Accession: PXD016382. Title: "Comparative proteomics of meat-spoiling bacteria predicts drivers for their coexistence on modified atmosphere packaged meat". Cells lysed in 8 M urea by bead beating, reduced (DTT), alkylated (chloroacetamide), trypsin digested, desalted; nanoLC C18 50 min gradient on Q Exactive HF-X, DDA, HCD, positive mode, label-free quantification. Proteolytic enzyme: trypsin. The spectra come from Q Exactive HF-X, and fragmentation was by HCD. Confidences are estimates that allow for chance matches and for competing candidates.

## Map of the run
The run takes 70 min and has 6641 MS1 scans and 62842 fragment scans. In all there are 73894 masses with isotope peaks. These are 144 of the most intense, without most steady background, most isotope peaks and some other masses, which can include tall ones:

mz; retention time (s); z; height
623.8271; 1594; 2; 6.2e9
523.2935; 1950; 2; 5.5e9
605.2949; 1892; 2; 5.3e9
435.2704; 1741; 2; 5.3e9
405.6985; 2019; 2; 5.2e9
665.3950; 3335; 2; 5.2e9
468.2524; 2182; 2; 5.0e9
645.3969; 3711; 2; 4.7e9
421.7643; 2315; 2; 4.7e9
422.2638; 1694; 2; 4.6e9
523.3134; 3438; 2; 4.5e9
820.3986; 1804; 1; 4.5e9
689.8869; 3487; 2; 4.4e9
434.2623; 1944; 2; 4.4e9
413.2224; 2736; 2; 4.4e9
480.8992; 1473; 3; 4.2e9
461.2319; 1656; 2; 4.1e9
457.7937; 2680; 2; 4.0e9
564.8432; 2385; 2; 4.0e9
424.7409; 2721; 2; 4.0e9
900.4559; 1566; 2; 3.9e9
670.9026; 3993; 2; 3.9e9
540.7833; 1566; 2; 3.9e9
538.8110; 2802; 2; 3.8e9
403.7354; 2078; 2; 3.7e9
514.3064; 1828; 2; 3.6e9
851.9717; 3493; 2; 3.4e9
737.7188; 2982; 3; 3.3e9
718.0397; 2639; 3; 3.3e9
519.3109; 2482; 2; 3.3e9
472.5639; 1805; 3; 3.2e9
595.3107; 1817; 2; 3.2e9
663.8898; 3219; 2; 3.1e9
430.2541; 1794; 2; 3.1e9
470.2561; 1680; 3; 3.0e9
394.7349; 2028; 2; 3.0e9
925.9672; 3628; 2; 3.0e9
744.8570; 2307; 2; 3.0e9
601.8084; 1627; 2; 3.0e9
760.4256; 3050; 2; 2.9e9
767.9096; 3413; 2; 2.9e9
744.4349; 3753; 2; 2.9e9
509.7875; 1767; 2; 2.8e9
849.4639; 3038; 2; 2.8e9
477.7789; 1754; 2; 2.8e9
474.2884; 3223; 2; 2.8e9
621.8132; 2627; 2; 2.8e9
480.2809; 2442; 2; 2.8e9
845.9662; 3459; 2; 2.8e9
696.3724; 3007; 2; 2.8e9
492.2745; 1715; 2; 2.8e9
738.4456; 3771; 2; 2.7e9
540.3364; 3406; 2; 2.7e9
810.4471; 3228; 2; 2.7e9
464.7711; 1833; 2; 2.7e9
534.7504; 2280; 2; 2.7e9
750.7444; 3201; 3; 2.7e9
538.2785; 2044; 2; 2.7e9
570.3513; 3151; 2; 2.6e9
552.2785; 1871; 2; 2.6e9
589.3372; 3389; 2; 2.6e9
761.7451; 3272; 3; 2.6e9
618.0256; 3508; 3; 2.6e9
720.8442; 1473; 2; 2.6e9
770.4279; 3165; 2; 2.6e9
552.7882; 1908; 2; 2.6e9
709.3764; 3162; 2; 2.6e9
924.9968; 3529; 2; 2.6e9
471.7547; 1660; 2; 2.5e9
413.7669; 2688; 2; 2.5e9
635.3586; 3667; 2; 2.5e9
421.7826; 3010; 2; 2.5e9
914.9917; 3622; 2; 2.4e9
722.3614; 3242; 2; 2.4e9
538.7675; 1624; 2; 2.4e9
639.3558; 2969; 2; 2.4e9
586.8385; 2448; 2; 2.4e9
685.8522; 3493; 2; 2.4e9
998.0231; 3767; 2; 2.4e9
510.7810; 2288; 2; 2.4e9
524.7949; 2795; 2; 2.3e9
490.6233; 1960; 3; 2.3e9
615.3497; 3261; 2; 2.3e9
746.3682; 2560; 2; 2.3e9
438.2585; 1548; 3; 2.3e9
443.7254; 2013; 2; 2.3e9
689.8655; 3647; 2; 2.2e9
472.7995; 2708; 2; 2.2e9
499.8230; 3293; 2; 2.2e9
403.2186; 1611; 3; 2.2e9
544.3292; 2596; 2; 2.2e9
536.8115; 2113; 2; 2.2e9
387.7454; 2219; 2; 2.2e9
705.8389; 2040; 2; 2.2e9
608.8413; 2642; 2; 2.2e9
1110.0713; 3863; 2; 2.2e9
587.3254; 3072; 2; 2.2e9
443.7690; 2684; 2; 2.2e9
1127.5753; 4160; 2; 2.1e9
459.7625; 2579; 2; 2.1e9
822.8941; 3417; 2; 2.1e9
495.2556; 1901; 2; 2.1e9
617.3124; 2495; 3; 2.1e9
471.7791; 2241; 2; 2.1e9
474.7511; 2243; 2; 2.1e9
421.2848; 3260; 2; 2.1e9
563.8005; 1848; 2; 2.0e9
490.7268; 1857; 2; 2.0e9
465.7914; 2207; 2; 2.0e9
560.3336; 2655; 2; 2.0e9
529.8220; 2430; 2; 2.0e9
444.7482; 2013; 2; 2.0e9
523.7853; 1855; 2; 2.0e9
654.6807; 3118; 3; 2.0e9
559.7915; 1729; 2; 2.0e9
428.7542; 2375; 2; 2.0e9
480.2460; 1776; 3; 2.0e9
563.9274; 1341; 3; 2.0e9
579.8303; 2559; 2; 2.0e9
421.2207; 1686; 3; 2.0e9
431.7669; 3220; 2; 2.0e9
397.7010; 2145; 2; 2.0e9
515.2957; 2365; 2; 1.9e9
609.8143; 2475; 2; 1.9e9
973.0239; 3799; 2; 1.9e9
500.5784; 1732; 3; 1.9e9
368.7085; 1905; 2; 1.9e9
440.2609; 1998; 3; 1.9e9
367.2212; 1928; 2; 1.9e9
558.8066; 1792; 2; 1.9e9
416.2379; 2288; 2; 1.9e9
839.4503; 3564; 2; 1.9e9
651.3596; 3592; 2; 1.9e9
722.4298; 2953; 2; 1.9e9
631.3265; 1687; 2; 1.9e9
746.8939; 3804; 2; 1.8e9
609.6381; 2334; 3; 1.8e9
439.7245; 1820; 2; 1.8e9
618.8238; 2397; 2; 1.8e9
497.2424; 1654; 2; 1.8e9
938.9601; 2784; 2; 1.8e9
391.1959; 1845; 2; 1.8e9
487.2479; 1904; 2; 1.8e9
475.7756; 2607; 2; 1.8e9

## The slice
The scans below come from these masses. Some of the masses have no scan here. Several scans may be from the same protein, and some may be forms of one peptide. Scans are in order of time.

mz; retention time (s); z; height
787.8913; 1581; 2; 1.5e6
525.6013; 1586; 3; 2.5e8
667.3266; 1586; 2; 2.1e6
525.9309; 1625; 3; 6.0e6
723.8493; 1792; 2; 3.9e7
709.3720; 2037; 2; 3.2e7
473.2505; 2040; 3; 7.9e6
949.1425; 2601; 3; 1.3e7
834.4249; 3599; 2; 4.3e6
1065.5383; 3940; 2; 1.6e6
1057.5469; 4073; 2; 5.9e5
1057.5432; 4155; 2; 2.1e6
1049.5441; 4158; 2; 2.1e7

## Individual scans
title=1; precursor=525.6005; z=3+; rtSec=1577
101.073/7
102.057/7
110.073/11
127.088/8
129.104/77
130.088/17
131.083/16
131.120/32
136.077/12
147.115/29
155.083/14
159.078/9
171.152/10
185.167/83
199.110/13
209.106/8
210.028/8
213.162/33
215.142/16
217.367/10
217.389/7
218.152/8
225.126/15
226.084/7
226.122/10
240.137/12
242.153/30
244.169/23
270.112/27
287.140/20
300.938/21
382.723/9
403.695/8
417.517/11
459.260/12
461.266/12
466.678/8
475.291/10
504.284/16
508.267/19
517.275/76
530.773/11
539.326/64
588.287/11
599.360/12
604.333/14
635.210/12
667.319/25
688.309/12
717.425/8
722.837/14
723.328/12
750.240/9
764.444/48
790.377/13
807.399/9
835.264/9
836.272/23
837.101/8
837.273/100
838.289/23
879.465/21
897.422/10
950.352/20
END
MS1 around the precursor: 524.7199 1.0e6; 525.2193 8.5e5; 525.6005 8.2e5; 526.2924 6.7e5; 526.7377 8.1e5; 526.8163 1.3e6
Assignments:
| m/z | ion |
|---|---|
| 147.115 | y1 |
| 475.291 | y4 |
| 604.333 | y5 |
| 717.425 | y6 |
| 530.773 | y9^2+ |
| 588.287 | y10^2+ |
| 667.319 | y12^2+ |
| 242.153 | b2 |
| 129.104 | y1-H2O |
| 130.088 | y1-NH3 |
| 722.837 | y13-NH3^2+ |
| 225.126 | b2-NH3 |
| 101.073 | imm Q |
| 102.057 | imm E |
Possible identities:
- LQSADNDNLEEAKK: 90%

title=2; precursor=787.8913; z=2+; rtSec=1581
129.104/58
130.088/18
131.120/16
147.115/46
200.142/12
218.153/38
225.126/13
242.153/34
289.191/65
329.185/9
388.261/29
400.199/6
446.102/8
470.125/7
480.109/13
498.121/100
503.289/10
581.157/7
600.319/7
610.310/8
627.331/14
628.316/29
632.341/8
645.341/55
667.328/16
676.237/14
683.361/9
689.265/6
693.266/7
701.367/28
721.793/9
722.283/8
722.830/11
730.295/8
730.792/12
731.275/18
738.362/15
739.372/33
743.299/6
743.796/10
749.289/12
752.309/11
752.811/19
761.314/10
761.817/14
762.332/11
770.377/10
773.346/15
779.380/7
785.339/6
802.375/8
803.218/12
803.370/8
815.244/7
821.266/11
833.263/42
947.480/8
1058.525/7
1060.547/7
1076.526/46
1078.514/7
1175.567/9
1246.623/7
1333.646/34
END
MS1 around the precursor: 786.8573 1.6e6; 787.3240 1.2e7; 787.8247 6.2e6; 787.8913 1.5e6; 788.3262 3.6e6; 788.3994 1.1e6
Same neutral mass as scan 1, at another charge and at about the same time. Shared peaks include that scan's b2, y1 and y12^2+.
Assignments:
| m/z | ion |
|---|---|
| 147.115 | y1 |
| 1060.547 | y9 |
| 1175.567 | y10 |
| 1246.623 | y11 |
| 1333.646 | y12 |
| 667.328 | y12^2+ |
| 242.153 | b2 |
| 329.185 | b3 |
| 129.104 | y1-H2O |
| 130.088 | y1-NH3 |
| 722.830 | y13-NH3^2+ |
| 225.126 | b2-NH3 |
| 779.380 | p-NH3^2+ |
Possible identities:
- LQSADNDNLEEAKK: 90%

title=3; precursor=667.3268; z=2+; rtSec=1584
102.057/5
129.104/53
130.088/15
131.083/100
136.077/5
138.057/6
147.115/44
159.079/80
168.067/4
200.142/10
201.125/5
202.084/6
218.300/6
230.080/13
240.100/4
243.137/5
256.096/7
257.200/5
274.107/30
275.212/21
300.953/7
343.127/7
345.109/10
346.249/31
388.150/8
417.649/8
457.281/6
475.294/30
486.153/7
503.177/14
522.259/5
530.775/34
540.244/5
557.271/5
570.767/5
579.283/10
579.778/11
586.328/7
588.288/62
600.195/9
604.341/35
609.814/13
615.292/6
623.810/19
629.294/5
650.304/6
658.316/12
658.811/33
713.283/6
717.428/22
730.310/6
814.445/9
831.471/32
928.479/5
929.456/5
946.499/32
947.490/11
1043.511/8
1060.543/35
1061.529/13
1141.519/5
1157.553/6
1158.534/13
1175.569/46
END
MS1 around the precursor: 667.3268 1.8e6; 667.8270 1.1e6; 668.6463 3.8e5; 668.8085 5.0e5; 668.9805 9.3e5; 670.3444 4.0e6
Compared with scan 2, the neutral mass is about 241.13 Da lighter. Recurring here: scan 2's y1, y9 and y10.
Assignments:
| m/z | ion |
|---|---|
| 147.115 | y1 |
| 275.212 | y2 |
| 346.249 | y3 |
| 475.294 | y4 |
| 604.341 | y5 |
| 717.428 | y6 |
| 831.471 | y7 |
| 946.499 | y8 |
| 1060.543 | y9 |
| 530.775 | y9^2+ |
| 1175.569 | y10 |
| 588.288 | y10^2+ |
| 623.810 | y11^2+ |
| 159.079 | b2 |
| 274.107 | b3 |
| 388.150 | b4 |
| 503.177 | b5 |
| 730.310 | b7 |
| 129.104 | y1-H2O |
| 130.088 | y1-NH3 |
| 257.200 | y2-H2O |
| 457.281 | y4-H2O |
| 586.328 | y5-H2O |
| 814.445 | y7-NH3 |
| 928.479 | y8-H2O |
| 1043.511 | y9-NH3 |
| 522.259 | y9-NH3^2+ |
| 1157.553 | y10-H2O |
| 1158.534 | y10-NH3 |
| 579.283 | y10-H2O^2+ |
| 579.778 | y10-NH3^2+ |
| 615.292 | y11-NH3^2+ |
| 256.096 | b3-H2O |
| 486.153 | b5-NH3 |
| 600.195 | b6-NH3 |
| 713.283 | b7-NH3 |
| 131.083 | a2 |
| 658.316 | p-H2O^2+ |
| 658.811 | p-NH3^2+ |
| 200.142 | AK internal |
| 202.084 | DN-CO internal |
| 230.080 | DN internal |
| 243.137 | LE internal |
| 345.109 | DND internal |
| 102.057 | imm E |
Possible identities:
- SADNDNLEEAKK: 99%

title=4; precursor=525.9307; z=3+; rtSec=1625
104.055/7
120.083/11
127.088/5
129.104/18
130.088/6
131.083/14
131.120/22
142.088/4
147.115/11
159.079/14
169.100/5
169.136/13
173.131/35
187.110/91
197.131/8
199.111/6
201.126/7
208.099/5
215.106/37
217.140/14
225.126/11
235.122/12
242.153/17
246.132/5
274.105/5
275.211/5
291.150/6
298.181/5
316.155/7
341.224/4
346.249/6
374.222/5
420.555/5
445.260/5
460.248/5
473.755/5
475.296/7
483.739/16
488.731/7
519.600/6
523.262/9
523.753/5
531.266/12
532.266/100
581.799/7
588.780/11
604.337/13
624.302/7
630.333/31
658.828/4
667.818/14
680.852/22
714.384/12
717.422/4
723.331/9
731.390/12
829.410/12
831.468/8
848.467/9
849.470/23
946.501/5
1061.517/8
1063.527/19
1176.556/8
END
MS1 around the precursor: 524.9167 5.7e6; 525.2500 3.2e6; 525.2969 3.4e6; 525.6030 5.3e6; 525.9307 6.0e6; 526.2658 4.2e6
Relative to scan 1, this peptide measures about 0.99 Da heavier. Shared peaks include that scan's b2, y1, y4, y5 and y6. Shifted by that mass, divided by the ion's charge: that scan's y9^2+ to 531.266, y10^2+ to 588.780, y12^2+ to 667.818.
Assignments:
| m/z | ion |
|---|---|
| 147.115 | y1 |
| 275.211 | y2 |
| 346.249 | y3 |
| 475.296 | y4 |
| 604.337 | y5 |
| 717.422 | y6 |
| 831.468 | y7 |
| 946.501 | y8 |
| 473.755 | y8^2+ |
| 1061.517 | y9 |
| 531.266 | y9^2+ |
| 1176.556 | y10 |
| 588.780 | y10^2+ |
| 624.302 | y11^2+ |
| 667.818 | y12^2+ |
| 242.153 | b2 |
| 129.104 | y1-H2O |
| 130.088 | y1-NH3 |
| 723.331 | y13-NH3^2+ |
| 225.126 | b2-NH3 |
| 274.105 | SAD internal |
Possible identities:
- LQSADN(+0.98)DNLEEAKK: 99%

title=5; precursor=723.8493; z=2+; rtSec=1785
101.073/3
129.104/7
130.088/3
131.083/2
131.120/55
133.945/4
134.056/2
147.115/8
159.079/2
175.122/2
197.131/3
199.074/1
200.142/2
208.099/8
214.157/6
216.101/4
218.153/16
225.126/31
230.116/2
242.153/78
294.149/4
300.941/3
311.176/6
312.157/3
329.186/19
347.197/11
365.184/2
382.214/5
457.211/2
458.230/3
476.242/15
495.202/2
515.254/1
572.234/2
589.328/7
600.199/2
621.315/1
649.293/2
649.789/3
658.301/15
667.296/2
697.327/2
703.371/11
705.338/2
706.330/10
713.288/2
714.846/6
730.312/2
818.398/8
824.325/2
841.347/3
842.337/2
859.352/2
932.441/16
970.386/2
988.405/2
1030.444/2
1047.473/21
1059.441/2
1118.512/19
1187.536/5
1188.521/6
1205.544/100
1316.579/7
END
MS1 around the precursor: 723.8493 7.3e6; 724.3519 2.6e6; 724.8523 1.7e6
Against scan 2, the neutral mass is about 128.08 Da lighter. Recurring here: that scan's b2, b3 and y1. Moved by the same mass: scan 2's y9 to 932.441 (y8 here), y10 to 1047.473 (y9 here), y12 to 1205.544 (y11 here).
Assignments:
| m/z | ion |
|---|---|
| 147.115 | y1 |
| 218.153 | y2 |
| 347.197 | y3 |
| 476.242 | y4 |
| 589.328 | y5 |
| 703.371 | y6 |
| 818.398 | y7 |
| 932.441 | y8 |
| 1047.473 | y9 |
| 1118.512 | y10 |
| 1205.544 | y11 |
| 242.153 | b2 |
| 329.186 | b3 |
| 515.254 | b5 |
| 129.104 | y1-H2O |
| 130.088 | y1-NH3 |
| 200.142 | y2-H2O |
| 458.230 | y4-H2O |
| 1030.444 | y9-NH3 |
| 1187.536 | y11-H2O |
| 1188.521 | y11-NH3 |
| 1316.579 | y12-NH3 |
| 658.301 | y12-H2O^2+ |
| 225.126 | b2-NH3 |
| 311.176 | b3-H2O |
| 312.157 | b3-NH3 |
| 382.214 | b4-H2O |
| 841.347 | b8-NH3 |
| 214.157 | a2 |
| 714.846 | p-H2O^2+ |
| 131.083 | SA-CO internal |
| 159.079 | SA internal |
| 216.101 | QS internal |
| 457.211 | NDNL internal |
| 101.073 | imm Q |
Possible identities:
- LQSADNDNLEEAK: 99%

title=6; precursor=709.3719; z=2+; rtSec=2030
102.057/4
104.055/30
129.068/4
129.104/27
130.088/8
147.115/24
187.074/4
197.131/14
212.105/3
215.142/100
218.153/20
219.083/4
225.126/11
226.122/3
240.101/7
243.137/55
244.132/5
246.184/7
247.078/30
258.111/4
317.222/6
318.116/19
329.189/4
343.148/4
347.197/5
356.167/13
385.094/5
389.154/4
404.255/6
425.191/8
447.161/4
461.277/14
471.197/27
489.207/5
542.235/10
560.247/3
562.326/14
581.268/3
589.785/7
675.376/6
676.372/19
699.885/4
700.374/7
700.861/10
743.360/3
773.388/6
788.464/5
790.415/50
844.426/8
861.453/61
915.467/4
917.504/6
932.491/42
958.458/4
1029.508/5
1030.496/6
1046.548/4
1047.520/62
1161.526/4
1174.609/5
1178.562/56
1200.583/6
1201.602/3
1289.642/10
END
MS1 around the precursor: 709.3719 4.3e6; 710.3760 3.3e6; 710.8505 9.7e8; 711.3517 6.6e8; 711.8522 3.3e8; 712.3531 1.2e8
Assignments:
| m/z | ion |
|---|---|
| 147.115 | y1 |
| 218.153 | y2 |
| 347.197 | y3 |
| 675.376 | y6 |
| 788.464 | y7 |
| 917.504 | y8 |
| 1046.548 | y9 |
| 1174.609 | y10 |
| 1289.642 | y11 |
| 244.132 | b2 |
| 743.360 | b6 |
| 958.458 | b8 |
| 1200.583 | b10 |
| 129.104 | y1-H2O |
| 130.088 | y1-NH3 |
| 329.189 | y3-H2O |
| 226.122 | b2-H2O |
| 700.861 | p-NH3^2+ |
| 102.057 | imm E |
Possible identities:
- KDQEELTNLEAK: 90%

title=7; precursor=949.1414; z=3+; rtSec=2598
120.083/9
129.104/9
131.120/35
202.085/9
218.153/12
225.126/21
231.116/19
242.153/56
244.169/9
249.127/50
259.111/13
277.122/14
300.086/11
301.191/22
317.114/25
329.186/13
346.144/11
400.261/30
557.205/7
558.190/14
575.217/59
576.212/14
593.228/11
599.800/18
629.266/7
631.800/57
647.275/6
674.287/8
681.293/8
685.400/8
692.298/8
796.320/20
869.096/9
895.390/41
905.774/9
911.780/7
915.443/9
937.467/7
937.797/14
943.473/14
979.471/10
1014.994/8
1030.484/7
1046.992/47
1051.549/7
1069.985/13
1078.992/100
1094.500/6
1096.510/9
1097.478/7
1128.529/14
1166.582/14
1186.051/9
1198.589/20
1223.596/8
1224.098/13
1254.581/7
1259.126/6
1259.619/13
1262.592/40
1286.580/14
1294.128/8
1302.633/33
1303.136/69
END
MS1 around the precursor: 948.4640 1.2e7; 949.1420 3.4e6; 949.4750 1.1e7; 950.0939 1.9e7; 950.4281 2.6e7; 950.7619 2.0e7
Compared with scan 1, this peptide measures about 1270.62 Da heavier. Shared peaks include that scan's b2. Moved by the same mass, divided by the ion's charge: that scan's y10^2+ to 1223.596 (y21^2+ here), y12^2+ to 1302.633 (y23^2+ here).
Assignments:
| m/z | ion |
|---|---|
| 218.153 | y2 |
| 1051.549 | y18^2+ |
| 1223.596 | y21^2+ |
| 1259.126 | y22^2+ |
| 1302.633 | y23^2+ |
| 242.153 | b2 |
| 329.186 | b3 |
| 129.104 | y1-H2O |
| 1294.128 | y23-NH3^2+ |
| 225.126 | b2-NH3 |
| 301.191 | a3 |
| 943.473 | p-NH3^3+ |
| 1224.098 | y21^2+ 13C |
| 1259.619 | y22^2+ 13C |
| 1303.136 | y23^2+ 13C |
Possible identities:
- LQSADNDNLEEAKKDQEELTNLEAK: 60%
Probably co-isolated: EFSNDVPTETHDDVPADM(+15.99)M(+15.99)GLDVGPK, charge 3, m/z 950.09; its peaks: y2 244.169, b2 277.122, y4 400.261, b5 593.228, y7 685.400, b6 692.298, y9 979.471, y10 1094.500, y12 1262.592

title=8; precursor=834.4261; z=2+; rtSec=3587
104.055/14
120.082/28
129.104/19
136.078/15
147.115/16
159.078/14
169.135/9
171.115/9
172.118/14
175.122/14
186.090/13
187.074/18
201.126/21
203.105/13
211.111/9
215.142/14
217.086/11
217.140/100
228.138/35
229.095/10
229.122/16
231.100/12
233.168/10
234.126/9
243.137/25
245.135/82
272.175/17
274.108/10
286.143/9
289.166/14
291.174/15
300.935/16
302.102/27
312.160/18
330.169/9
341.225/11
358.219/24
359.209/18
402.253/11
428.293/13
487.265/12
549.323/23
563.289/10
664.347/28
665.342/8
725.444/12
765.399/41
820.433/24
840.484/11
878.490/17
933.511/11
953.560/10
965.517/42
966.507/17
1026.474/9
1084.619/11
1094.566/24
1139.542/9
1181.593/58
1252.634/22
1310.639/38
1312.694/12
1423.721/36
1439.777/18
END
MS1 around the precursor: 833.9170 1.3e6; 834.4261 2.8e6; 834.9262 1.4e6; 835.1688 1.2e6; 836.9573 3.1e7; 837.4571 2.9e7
Assignments:
| m/z | ion |
|---|---|
| 175.122 | y1 |
| 289.166 | y2 |
| 402.253 | y3 |
| 549.323 | y4 |
| 664.347 | y5 |
| 765.399 | y6 |
| 878.490 | y7 |
| 965.517 | y8 |
| 1094.566 | y9 |
| 1181.593 | y10 |
| 1310.639 | y11 |
| 1423.721 | y12 |
| 245.135 | b2 |
| 358.219 | b3 |
| 487.265 | b4 |
| 217.140 | a2 |
| 201.126 | SL internal |
| 215.142 | LT internal |
| 217.086 | ES internal |
| 228.138 | LN internal |
| 243.137 | LE internal |
| 312.160 | LES-H2O internal |
| 330.169 | LES internal |
| 104.055 | imm M |
| 120.082 | imm F |
Possible identities:
- MILESESLTDFLNR: 99%

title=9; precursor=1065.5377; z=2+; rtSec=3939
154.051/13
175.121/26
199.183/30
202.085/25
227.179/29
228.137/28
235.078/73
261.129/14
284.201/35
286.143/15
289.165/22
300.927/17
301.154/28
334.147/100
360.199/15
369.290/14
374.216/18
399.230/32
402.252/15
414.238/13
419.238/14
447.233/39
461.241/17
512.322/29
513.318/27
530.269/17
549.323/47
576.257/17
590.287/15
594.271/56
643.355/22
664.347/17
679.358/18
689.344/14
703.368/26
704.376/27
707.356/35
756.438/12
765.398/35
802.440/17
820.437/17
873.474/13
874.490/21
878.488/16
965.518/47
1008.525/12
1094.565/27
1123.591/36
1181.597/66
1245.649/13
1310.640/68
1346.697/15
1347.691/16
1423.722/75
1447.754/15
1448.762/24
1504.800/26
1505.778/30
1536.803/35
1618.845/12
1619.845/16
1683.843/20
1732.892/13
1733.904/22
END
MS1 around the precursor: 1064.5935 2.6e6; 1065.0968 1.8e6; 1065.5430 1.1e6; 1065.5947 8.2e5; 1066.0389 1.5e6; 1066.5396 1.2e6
Against scan 8, the neutral mass is about 462.22 Da heavier. The peaks in common include scan 8's y5, y6, y7, y8, y9, y10, y11 and y12. Moved by the same mass: that scan's b2 to 707.356 (b6 here), b3 to 820.437 (b7 here).
Assignments:
| m/z | ion |
|---|---|
| 175.121 | y1 |
| 289.165 | y2 |
| 402.252 | y3 |
| 549.323 | y4 |
| 664.347 | y5 |
| 765.398 | y6 |
| 878.488 | y7 |
| 965.518 | y8 |
| 1094.565 | y9 |
| 1181.597 | y10 |
| 1310.640 | y11 |
| 1423.722 | y12 |
| 1536.803 | y13 |
| 1683.843 | y14 |
| 235.078 | b2 |
| 334.147 | b3 |
| 447.233 | b4 |
| 594.271 | b5 |
| 707.356 | b6 |
| 820.437 | b7 |
| 703.368 | y12-H2O^2+ |
| 1619.845 | y14-CH4SO |
| 530.269 | b5-CH4SO |
| 576.257 | b5-H2O |
| 643.355 | b6-CH4SO |
| 689.344 | b6-H2O |
| 756.438 | b7-CH4SO |
| 419.238 | a4 |
| 679.358 | a6 |
| 228.137 | LN internal |
| 261.129 | LM(+15.99) internal |
| 360.199 | M(+15.99)VL internal |
| 374.216 | LM(+15.99)I internal |
Possible identities:
- SM(+15.99)VLM(+15.99)ILESESLTDFLNR: 99%
Probably co-isolated: IIGIDLGTTNSAVAVLEGGEAK, charge 2, m/z 1064.59; its peaks: b2 227.179, b3 284.201, y5 461.241, y6 590.287, y8 802.440, y9 873.474

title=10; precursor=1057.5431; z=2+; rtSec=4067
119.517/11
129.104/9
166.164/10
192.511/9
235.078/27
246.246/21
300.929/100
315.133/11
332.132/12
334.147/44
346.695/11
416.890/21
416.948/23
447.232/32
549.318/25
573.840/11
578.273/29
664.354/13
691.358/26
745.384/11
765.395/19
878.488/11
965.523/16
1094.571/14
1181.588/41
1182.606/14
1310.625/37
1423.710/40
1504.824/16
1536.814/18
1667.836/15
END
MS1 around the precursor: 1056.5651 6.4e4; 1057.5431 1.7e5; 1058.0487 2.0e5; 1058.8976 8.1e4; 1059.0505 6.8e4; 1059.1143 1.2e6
Compared with scan 9, the neutral mass is about 15.99 Da lighter. Recurring here: that scan's y6, y7, y8, y9, y10, y11, y12 and y13. Shifted by that mass: scan 9's b5 to 578.273, b6 to 691.358, y14 to 1667.836.
Assignments:
| m/z | ion |
|---|---|
| 549.318 | y4 |
| 664.354 | y5 |
| 765.395 | y6 |
| 878.488 | y7 |
| 965.523 | y8 |
| 1094.571 | y9 |
| 1181.588 | y10 |
| 1310.625 | y11 |
| 1423.710 | y12 |
| 1536.814 | y13 |
| 1667.836 | y14 |
| 235.078 | b2 |
| 334.147 | b3 |
| 447.232 | b4 |
| 578.273 | b5 |
| 691.358 | b6 |
Possible identities:
- SM(+15.99)VLMILESESLTDFLNR: 99%

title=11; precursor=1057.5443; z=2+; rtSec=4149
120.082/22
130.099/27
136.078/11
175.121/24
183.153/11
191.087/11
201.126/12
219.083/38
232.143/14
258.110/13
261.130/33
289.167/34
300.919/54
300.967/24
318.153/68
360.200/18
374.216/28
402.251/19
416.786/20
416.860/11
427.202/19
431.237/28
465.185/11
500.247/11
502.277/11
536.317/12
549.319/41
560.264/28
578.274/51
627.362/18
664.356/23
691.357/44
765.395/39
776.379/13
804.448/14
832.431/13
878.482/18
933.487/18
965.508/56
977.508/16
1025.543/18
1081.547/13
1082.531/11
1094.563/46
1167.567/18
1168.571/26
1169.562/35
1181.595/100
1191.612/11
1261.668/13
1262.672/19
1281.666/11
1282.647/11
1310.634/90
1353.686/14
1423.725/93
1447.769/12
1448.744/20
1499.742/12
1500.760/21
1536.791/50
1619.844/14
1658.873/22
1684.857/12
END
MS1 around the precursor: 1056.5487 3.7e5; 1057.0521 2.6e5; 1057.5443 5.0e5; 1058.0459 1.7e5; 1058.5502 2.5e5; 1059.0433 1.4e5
Same precursor as scan 10. A modification may sit on another residue here, which would move the fragments between the two sites. Shared peaks include that scan's y6, y7, y8, y9, y10, y11, y12 and y13.
Assignments:
| m/z | ion |
|---|---|
| 175.121 | y1 |
| 289.167 | y2 |
| 402.251 | y3 |
| 549.319 | y4 |
| 664.356 | y5 |
| 765.395 | y6 |
| 878.482 | y7 |
| 965.508 | y8 |
| 1094.563 | y9 |
| 1181.595 | y10 |
| 1310.634 | y11 |
| 1423.725 | y12 |
| 1536.791 | y13 |
| 219.083 | b2 |
| 318.153 | b3 |
| 431.237 | b4 |
| 578.274 | b5 |
| 691.357 | b6 |
| 804.448 | b7 |
| 933.487 | b8 |
| 1619.844 | y14-CH4SO |
| 560.264 | b5-H2O |
| 627.362 | b6-CH4SO |
| 191.087 | a2 |
| 1025.543 | p-CH4SO^2+ |
| 201.126 | SL internal |
| 261.130 | LM(+15.99) internal |
| 360.200 | VLM(+15.99) internal |
| 374.216 | LM(+15.99)I internal |
| 120.082 | imm F |
Possible identities:
- SMVLM(+15.99)ILESESLTDFLNR: 99%

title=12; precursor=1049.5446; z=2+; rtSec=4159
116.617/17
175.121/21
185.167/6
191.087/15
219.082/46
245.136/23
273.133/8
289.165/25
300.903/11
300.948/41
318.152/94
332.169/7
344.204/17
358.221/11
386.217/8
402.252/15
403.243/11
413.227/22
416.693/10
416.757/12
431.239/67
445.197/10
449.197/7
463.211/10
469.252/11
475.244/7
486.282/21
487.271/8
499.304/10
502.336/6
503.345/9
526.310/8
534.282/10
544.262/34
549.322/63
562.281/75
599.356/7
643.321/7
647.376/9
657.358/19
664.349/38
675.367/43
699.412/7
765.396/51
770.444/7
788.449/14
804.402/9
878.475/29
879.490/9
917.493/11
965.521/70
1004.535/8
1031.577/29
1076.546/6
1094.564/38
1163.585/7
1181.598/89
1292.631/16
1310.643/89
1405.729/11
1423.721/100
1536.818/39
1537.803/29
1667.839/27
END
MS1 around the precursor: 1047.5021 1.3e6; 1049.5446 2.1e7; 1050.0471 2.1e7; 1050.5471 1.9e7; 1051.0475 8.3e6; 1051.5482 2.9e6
Relative to scan 10, this peptide measures about 16.00 Da lighter. Shared peaks include that scan's y7, y8, y9, y10, y11, y12, y13 and y14. Moved by the same mass: that scan's b2 to 219.082, b3 to 318.152, b4 to 431.239, b5 to 562.281, b6 to 675.367.
Assignments:
| m/z | ion |
|---|---|
| 175.121 | y1 |
| 289.165 | y2 |
| 402.252 | y3 |
| 549.322 | y4 |
| 664.349 | y5 |
| 765.396 | y6 |
| 878.475 | y7 |
| 965.521 | y8 |
| 1094.564 | y9 |
| 1181.598 | y10 |
| 1310.643 | y11 |
| 1423.721 | y12 |
| 1536.818 | y13 |
| 1667.839 | y14 |
| 219.082 | b2 |
| 318.152 | b3 |
| 431.239 | b4 |
| 562.281 | b5 |
| 675.367 | b6 |
| 788.449 | b7 |
| 917.493 | b8 |
| 1004.535 | b9 |
| 1076.546 | y9-H2O |
| 1163.585 | y10-H2O |
| 1292.631 | y11-H2O |
| 1405.729 | y12-H2O |
| 413.227 | b4-H2O |
| 544.262 | b5-H2O |
| 657.358 | b6-H2O |
| 770.444 | b7-H2O |
| 191.087 | a2 |
| 403.243 | a4 |
| 534.282 | a5 |
| 245.136 | LM internal |
| 344.204 | MVL internal |
| 358.221 | LMI internal |
| 475.244 | MVLM internal |
Possible identities:
- SMVLMILESESLTDFLNR: 99%

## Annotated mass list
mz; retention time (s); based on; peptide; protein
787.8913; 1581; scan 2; LQSADNDNLEEAKK; 3D domain-containing protein (A0AAW9JVB1)
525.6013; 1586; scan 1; LQSADNDNLEEAKK; 3D domain-containing protein (A0AAW9JVB1)
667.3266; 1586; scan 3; SADNDNLEEAKK; 3D domain-containing protein (A0AAW9JVB1)
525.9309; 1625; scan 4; LQSADN(+0.98)DNLEEAKK; 3D domain-containing protein (A0AAW9JVB1)
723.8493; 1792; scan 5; LQSADNDNLEEAK; 3D domain-containing protein (A0AAW9JVB1)
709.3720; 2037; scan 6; KDQEELTNLEAK; 3D domain-containing protein (A0AAW9JVB1)
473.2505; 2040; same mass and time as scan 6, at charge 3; KDQEELTNLEAK; 3D domain-containing protein (A0AAW9JVB1)
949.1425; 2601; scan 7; LQSADNDNLEEAKKDQEELTNLEAK (uncertain); 3D domain-containing protein (A0AAW9JVB1), if the peptide is right
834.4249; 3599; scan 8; MILESESLTDFLNR; 3D domain-containing protein (A0AAW9JVB1)
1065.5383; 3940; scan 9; SM(+15.99)VLM(+15.99)ILESESLTDFLNR; 3D domain-containing protein (A0AAW9JVB1)
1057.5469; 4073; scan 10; SM(+15.99)VLMILESESLTDFLNR; 3D domain-containing protein (A0AAW9JVB1)
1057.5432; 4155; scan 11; SMVLM(+15.99)ILESESLTDFLNR; 3D domain-containing protein (A0AAW9JVB1)
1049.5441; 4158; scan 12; SMVLMILESESLTDFLNR; 3D domain-containing protein (A0AAW9JVB1)

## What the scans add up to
- Scans 1, 2, 3, 4, 5, 6, 8, 9, 10, 11 and 12: 6 peptides of 3D domain-containing protein (RAK27_02780, A0AAW9JVB1). These scans cover residues 114-131 and 138-162 of its 364 residues. Scan 7 may belong here too.